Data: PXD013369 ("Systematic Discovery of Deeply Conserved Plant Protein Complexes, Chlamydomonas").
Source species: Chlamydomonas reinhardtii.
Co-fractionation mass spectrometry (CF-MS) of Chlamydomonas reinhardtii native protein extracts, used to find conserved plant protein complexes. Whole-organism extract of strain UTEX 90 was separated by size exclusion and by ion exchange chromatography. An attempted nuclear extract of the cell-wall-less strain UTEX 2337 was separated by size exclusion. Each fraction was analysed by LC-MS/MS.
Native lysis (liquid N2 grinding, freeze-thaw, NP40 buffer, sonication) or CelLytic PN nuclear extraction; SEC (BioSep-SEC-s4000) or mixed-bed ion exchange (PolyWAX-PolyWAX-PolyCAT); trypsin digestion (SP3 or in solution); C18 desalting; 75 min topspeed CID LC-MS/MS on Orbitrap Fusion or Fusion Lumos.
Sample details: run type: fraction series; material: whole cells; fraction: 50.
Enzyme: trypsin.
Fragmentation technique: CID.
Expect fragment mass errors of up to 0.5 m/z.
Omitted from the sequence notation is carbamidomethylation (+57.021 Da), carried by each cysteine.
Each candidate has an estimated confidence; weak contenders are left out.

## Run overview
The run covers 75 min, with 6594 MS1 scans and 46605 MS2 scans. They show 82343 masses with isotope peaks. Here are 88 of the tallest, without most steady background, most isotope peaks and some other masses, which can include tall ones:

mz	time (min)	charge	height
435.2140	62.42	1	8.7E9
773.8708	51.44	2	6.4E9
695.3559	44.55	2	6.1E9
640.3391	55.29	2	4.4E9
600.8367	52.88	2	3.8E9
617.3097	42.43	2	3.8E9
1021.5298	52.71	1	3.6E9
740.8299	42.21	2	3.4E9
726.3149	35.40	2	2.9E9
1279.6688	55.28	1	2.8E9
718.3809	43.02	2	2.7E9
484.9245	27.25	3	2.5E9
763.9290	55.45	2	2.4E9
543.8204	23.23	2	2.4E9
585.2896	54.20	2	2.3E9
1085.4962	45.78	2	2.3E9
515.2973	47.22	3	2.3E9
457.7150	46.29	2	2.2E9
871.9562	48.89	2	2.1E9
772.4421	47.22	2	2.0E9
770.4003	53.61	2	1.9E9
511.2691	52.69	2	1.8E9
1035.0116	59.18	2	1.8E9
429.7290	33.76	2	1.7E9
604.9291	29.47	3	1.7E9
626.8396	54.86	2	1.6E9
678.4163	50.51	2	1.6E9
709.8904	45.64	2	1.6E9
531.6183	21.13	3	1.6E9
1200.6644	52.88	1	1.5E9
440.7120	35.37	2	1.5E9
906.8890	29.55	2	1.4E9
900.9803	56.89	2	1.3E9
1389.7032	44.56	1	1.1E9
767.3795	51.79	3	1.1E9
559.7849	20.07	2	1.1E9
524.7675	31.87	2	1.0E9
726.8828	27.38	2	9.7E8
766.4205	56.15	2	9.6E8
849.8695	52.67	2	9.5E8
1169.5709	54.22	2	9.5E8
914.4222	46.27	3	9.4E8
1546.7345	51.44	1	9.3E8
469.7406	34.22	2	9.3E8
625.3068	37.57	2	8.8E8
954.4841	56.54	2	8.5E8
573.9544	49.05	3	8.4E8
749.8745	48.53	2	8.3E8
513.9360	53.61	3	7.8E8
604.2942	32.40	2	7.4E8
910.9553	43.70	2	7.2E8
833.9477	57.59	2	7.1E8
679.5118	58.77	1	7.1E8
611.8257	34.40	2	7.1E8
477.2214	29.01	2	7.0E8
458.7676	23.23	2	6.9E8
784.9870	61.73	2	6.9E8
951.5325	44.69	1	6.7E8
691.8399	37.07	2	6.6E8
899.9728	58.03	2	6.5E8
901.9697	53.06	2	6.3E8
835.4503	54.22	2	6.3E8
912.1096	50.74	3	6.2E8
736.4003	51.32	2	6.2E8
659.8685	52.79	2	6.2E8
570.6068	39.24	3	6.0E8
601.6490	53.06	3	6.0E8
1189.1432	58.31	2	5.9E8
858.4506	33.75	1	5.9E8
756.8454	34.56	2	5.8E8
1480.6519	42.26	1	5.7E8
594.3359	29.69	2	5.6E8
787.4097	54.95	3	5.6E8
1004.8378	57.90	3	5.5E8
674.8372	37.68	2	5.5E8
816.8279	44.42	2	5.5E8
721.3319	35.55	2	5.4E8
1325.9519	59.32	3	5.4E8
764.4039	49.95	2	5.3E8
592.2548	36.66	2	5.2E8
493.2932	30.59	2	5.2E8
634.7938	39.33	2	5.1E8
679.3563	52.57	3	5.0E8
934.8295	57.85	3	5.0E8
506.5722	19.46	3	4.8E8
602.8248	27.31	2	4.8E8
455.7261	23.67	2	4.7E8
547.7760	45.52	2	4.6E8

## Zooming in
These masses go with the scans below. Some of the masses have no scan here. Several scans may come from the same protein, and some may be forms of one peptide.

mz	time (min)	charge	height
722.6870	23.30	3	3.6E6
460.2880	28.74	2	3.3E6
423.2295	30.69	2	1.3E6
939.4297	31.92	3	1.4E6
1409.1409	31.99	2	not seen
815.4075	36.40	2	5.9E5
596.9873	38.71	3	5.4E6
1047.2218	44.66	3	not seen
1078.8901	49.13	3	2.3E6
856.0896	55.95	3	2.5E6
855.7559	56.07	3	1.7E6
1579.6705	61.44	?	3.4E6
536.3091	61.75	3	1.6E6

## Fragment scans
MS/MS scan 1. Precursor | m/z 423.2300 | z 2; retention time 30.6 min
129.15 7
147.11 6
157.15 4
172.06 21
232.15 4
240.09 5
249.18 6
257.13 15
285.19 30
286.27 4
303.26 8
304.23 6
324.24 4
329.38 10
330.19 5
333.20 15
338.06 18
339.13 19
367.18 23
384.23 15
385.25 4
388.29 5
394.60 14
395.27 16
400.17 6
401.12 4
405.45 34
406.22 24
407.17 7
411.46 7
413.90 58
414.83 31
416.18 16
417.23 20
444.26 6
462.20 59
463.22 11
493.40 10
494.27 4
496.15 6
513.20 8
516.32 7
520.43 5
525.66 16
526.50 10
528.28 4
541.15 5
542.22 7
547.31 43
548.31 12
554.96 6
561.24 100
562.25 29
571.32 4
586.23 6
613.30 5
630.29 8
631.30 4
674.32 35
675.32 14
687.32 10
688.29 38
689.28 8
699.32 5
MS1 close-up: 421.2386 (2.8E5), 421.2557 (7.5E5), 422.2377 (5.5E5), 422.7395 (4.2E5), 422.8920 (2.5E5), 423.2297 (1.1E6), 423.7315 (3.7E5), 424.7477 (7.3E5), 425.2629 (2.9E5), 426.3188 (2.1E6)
Fragment ions:
129.15 → y1-H2O
147.11 → y1
172.06 → b2
257.13 → a3
285.19 → b3
333.20 → y2
367.18 → b4-NH3
384.23 → b4
385.25 → b4 13C
413.90 → prec-H2O++
444.26 → y3-H2O
462.20 → y3
463.22 → y3 13C
496.15 → b5-NH3
513.20 → b5
561.24 → y4
562.25 → y4 13C
674.32 → y5
675.32 → y5 13C
699.32 → b6
Call: GNIVEWK, confident

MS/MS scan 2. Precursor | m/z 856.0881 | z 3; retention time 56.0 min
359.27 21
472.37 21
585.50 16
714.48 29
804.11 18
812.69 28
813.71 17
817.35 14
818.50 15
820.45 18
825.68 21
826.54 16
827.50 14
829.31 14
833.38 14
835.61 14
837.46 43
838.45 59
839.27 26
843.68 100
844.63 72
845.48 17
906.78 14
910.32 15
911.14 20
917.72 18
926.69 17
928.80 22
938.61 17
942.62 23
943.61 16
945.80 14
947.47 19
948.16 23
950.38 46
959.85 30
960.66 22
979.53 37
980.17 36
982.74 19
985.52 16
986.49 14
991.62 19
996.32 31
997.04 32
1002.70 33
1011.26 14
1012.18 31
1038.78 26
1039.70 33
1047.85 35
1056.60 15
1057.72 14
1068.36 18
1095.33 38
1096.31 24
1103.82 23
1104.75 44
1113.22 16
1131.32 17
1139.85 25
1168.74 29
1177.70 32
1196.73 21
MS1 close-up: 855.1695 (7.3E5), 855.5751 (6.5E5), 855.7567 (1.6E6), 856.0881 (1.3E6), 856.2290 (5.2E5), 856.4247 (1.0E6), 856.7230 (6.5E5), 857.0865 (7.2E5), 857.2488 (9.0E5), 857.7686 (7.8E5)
Fragment ions:
359.27 → y3
472.37 → y4
585.50 → y5
714.48 → y6 or y17+++
812.69 → b13++
825.68 → y7-H2O
843.68 → y7
917.72 → b15-H2O++
926.69 → b15++
942.62 → y8
943.61 → y8 13C
1002.70 → b8
1038.78 → y9-H2O or b17-H2O++
1047.85 → b17++
1056.60 → y9
1095.33 → b18-H2O++
1103.82 → b9
1139.85 → b19++
1168.74 → y19++
Call: QTVPHYYLTMDCNVEELLALR at M+1, leaning; else QTVPHYYLTMDCN(+0.98)VEELLALR, doubtful

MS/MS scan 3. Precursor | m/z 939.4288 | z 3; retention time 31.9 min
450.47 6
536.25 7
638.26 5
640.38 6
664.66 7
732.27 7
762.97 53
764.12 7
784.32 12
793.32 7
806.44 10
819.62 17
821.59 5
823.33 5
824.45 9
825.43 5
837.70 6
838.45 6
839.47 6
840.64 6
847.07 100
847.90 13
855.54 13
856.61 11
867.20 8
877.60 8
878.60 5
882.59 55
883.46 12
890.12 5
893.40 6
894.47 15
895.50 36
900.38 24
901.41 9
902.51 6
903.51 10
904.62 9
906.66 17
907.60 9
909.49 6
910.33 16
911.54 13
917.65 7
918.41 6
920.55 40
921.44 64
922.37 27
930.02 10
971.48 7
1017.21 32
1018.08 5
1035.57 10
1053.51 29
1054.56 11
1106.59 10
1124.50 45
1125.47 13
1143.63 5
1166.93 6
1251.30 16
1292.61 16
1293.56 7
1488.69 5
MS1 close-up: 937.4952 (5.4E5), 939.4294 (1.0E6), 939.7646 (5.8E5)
Fragment ions:
638.26 → b7-H2O
732.27 → y7
762.97 → y16++
784.32 → b8
847.07 → y18++
882.59 → y19++
900.38 → y9
901.41 → y9 13C
971.48 → y10
1017.21 → y22++
1053.51 → b11
1054.56 → b11 13C
1106.59 → b12-H2O
1124.50 → b12
1143.63 → y12
1166.93 → y25++
1251.30 → y27++
1292.61 → b14
1293.56 → b14 13C
1488.69 → b16
Call: DAEPAGDQPTAAPAPVQGGDAPAEGGEGQR, fairly confident

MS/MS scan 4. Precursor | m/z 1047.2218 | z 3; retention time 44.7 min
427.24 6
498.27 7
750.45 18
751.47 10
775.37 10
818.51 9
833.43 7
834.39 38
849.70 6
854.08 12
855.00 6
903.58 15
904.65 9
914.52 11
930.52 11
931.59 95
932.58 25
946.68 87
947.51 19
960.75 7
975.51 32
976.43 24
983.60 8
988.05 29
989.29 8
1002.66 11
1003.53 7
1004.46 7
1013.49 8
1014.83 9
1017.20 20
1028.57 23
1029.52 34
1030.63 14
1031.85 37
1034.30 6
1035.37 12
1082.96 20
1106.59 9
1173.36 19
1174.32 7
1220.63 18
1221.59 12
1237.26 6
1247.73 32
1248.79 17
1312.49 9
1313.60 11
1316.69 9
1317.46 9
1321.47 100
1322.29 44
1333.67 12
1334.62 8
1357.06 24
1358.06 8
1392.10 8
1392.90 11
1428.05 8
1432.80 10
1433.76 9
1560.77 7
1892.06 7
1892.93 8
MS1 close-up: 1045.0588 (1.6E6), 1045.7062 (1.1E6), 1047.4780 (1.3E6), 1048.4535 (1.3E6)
Fragment ions:
427.24 → b6
498.27 → b7
750.45 → y21+++
849.70 → y15++
854.08 → b19++
903.58 → b20++
946.68 → y17++
975.51 → y9
976.43 → y9 13C
1017.20 → b22++
1082.96 → b23++
1106.59 → y10
1173.36 → y22++
1220.63 → y11
1221.59 → y11 13C
1237.26 → y23++
1247.73 → b15
1248.79 → b15 13C
1312.49 → y25-H2O++
1316.69 → y12-NH3
1321.47 → y25++
1333.67 → y12
1334.62 → y12 13C
1357.06 → y26++
1392.10 → y27++
1428.05 → y28++
1432.80 → y13
1433.76 → y13 13C
1560.77 → y14
1892.06 → y17
1892.93 → y17 13C
Call: AAAAAAAPAKPAATLPPHQVLNMPSLSPTMSR at M+1, fairly confident; else AAAAAAAPAKPAATLPPHQVLN(+0.98)MPSLSPTMSR, doubtful

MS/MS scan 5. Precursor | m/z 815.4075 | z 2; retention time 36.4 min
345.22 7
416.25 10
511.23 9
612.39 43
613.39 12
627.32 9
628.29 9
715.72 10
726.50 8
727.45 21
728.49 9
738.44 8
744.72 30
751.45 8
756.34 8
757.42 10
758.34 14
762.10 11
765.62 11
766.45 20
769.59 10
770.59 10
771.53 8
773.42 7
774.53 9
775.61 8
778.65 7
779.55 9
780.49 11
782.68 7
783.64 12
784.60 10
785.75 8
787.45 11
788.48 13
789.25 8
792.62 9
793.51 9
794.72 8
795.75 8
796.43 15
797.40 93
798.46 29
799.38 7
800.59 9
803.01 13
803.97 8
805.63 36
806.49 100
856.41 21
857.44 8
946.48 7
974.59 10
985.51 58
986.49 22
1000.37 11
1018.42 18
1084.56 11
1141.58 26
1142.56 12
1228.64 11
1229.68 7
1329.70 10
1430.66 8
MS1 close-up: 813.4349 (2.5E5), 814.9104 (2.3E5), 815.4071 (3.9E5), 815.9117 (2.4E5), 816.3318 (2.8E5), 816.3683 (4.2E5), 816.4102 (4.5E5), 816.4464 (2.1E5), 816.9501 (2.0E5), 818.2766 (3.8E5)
Fragment ions:
345.22 → y3
416.25 → y4
612.39 → y6
613.39 → y6 13C
627.32 → b7-H2O
628.29 → b7-NH3
727.45 → y7
728.49 → y7 13C
751.45 → y15++
756.34 → b8-H2O
757.42 → b8-NH3
806.49 → prec-H2O++
856.41 → y8
857.44 → y8 13C
985.51 → y9
986.49 → y9 13C
1000.37 → b10-H2O
1018.42 → b10
1084.56 → y10
1141.58 → y11
1142.56 → y11 13C
1228.64 → y12
1229.68 → y12 13C
1329.70 → y13
1430.66 → y14
Call: QATTSGVEEDPVAGLR, confident

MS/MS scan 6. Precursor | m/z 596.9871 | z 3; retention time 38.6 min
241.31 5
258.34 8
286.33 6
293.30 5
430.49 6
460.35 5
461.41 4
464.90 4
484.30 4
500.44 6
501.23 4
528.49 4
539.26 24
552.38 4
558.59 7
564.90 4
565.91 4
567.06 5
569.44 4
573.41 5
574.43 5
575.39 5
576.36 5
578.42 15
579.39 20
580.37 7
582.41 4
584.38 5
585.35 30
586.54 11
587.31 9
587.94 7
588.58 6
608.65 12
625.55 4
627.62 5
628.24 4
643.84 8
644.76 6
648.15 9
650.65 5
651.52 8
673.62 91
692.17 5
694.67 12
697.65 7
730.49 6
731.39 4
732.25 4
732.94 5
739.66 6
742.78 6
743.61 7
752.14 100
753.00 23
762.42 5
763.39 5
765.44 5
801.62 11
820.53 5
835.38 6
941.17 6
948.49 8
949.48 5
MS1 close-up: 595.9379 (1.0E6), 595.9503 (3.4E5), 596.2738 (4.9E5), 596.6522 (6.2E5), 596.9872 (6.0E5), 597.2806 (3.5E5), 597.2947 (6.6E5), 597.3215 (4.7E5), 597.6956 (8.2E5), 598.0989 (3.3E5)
Fragment ions: -
Call: not identified

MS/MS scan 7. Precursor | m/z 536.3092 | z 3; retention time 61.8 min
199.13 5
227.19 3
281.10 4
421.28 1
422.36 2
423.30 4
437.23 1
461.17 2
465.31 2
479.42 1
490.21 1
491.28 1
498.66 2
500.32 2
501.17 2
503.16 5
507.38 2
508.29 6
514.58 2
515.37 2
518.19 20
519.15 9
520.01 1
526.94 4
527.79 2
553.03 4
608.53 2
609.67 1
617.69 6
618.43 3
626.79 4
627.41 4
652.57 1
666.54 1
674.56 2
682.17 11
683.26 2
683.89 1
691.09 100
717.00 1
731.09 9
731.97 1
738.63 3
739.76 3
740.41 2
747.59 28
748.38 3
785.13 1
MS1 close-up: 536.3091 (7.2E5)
Fragment ions: -
Call: no reliable match

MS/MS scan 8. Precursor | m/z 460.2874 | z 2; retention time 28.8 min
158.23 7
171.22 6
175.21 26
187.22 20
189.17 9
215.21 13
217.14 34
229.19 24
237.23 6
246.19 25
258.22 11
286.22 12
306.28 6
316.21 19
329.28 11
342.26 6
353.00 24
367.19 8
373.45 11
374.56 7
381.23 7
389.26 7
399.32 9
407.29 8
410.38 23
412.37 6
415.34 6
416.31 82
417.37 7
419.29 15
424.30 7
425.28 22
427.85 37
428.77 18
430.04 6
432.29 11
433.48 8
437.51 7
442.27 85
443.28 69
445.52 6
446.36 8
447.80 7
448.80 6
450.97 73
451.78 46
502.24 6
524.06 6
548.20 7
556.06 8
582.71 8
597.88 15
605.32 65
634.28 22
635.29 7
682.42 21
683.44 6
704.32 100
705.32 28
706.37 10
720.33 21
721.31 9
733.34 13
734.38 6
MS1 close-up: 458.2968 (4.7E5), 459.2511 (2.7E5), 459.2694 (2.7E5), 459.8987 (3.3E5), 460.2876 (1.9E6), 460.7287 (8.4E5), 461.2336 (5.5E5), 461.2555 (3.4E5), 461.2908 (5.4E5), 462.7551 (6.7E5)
Fragment ions: -
Call: unknown

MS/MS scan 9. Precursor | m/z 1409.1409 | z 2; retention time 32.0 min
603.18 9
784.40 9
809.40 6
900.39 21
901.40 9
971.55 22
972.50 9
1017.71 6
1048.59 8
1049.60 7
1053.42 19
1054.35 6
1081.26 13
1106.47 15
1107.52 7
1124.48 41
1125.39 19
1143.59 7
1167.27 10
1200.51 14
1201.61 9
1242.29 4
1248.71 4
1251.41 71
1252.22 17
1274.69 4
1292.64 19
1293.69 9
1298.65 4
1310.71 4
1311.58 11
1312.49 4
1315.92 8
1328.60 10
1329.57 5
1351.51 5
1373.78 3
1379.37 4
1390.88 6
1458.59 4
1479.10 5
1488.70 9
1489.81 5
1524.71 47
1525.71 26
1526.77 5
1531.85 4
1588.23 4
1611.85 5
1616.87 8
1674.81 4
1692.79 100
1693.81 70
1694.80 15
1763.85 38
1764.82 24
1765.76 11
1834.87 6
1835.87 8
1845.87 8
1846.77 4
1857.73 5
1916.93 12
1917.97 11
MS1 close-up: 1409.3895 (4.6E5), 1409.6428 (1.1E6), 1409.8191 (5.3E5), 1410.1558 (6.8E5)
Fragment ions:
603.18 → y6
784.40 → b8
900.39 → y9
901.40 → y9 13C
971.55 → y10
972.50 → y10 13C
1053.42 → b11
1054.35 → b11 13C
1081.26 → y23++
1106.47 → b12-H2O
1124.48 → b12
1125.39 → b12 13C
1143.59 → y12
1167.27 → y25++
1200.51 → y13
1201.61 → y13 13C
1251.41 → y27++
1274.69 → b14-H2O
1292.64 → b14
1293.69 → b14 13C
1310.71 → y14-H2O
1311.58 → y14-NH3
1312.49 → y14-NH3 13C
1328.60 → y14
1329.57 → y14 13C
1488.70 → b16
1489.81 → b16 13C
1524.71 → y16
1525.71 → y16 13C
1616.87 → b17
1674.81 → y18-H2O
1692.79 → y18
1693.81 → y18 13C
1763.85 → y19
1764.82 → y19 13C
1834.87 → y20
1835.87 → y20 13C
1845.87 → b20
1846.77 → b20 13C
1916.93 → b21
1917.97 → b21 13C
Call: DAEPAGDQPTAAPAPVQGGDAPAEGGEGQR at M+1, confident

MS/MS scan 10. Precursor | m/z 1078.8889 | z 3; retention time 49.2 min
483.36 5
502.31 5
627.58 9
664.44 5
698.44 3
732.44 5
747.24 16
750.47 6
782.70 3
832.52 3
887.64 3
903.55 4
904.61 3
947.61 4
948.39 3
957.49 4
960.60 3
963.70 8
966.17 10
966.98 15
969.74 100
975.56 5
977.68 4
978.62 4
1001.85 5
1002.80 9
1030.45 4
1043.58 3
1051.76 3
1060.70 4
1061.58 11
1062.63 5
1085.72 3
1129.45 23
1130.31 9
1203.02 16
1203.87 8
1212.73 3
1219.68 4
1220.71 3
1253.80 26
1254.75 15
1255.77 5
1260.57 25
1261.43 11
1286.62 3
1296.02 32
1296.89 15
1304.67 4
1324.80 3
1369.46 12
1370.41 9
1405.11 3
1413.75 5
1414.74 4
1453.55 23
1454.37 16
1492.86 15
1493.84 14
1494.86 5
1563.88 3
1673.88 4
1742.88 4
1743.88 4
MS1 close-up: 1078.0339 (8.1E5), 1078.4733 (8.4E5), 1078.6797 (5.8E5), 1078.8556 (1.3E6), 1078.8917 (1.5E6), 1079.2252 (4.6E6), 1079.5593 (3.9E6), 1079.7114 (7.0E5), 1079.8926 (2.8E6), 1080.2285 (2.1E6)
Fragment ions:
483.36 → y5
627.58 → y13++
747.24 → y16++ or y25-H2O+++
782.70 → y17++
887.64 → y9
966.17 → y21++
978.62 → b9
1061.58 → b10-H2O
1062.63 → b10-H2O 13C
1085.72 → y11
1129.45 → y25++
1203.02 → y26++
1253.80 → y13
1254.75 → y13 13C
1260.57 → y27++
1296.02 → y28++
1304.67 → b13
1324.80 → y14
1369.46 → y29++
1453.55 → y31++
1492.86 → y16
1493.84 → y16 13C
1563.88 → y17
1742.88 → b18
1743.88 → b18 13C
Call: ETVPAFADFTPGAPQAAAPAAPAPTPAHVPAAPK, confident

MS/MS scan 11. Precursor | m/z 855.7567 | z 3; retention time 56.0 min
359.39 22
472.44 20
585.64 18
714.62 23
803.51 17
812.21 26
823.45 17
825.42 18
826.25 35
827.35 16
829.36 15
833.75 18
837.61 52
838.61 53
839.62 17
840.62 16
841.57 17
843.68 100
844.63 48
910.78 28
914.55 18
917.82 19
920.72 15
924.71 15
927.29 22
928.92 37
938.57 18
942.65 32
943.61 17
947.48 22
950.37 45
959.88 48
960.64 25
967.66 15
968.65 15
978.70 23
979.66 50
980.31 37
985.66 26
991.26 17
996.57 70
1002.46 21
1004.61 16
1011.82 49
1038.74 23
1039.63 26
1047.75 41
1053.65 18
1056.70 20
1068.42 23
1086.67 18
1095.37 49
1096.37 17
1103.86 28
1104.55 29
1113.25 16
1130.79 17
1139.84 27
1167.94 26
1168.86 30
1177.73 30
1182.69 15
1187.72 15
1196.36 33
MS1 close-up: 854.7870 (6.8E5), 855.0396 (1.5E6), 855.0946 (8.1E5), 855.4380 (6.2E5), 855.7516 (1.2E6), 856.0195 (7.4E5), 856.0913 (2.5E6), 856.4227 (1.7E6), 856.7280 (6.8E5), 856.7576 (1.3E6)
Fragment ions:
359.39 → y3
472.44 → y4
585.64 → y5
714.62 → y6
843.68 → y7
844.63 → y7 13C
920.72 → y15++
924.71 → y8-H2O
942.65 → y8
943.61 → y8 13C
985.66 → b8-NH3
991.26 → b16++
1002.46 → y16++ or b8
1038.74 → y9-H2O or b17-H2O++
1047.75 → b17++
1056.70 → y9
1086.67 → b9-NH3
1095.37 → b18-H2O++
1103.86 → b9 or b18++
1130.79 → b19-H2O++
1139.84 → b19++
1168.86 → y19++
1196.36 → b20++
Call: QTVPHYYLTMDCNVEELLALR, confident

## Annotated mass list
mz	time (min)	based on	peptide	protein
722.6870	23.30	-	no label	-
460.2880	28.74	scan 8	no label	-
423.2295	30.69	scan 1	GNIVEWK	Acetyltransferase component of pyruvate dehydrogenase complex (A0A2K3DCF4)
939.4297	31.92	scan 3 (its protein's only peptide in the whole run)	DAEPAGDQPTAAPAPVQGGDAPAEGGEGQR	Anticodon-binding domain-containing protein (A0A2K3DLB8) (rests on one peptide)
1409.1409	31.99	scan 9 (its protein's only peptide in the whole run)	DAEPAGDQPTAAPAPVQGGDAPAEGGEGQR at M+1	Anticodon-binding domain-containing protein (A0A2K3DLB8) (rests on one peptide)
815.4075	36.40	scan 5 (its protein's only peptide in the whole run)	QATTSGVEEDPVAGLR	RAP domain-containing protein (A0A2K3D940) (rests on one peptide)
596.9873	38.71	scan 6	no label	-
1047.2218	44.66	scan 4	AAAAAAAPAKPAATLPPHQVLNMPSLSPTMSR at M+1	Acetyltransferase component of pyruvate dehydrogenase complex (A0A2K3DCF4)
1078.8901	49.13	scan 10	ETVPAFADFTPGAPQAAAPAAPAPTPAHVPAAPK	Acetyltransferase component of pyruvate dehydrogenase complex (A0A2K3DCF4)
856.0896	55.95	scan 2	QTVPHYYLTMDCNVEELLALR at M+1 (uncertain)	Acetyltransferase component of pyruvate dehydrogenase complex (A0A2K3DCF4)
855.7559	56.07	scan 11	QTVPHYYLTMDCNVEELLALR	Acetyltransferase component of pyruvate dehydrogenase complex (A0A2K3DCF4)
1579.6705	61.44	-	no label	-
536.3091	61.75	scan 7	no label	-

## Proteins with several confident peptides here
- Scans 1, 2, 4, 10 and 11: 4 peptides of Acetyltransferase component of pyruvate dehydrogenase complex (CHLRE_09g386735v5, A0A2K3DCF4). These scans cover residues 164-202, 261-294 and 407-427 of its 623 residues.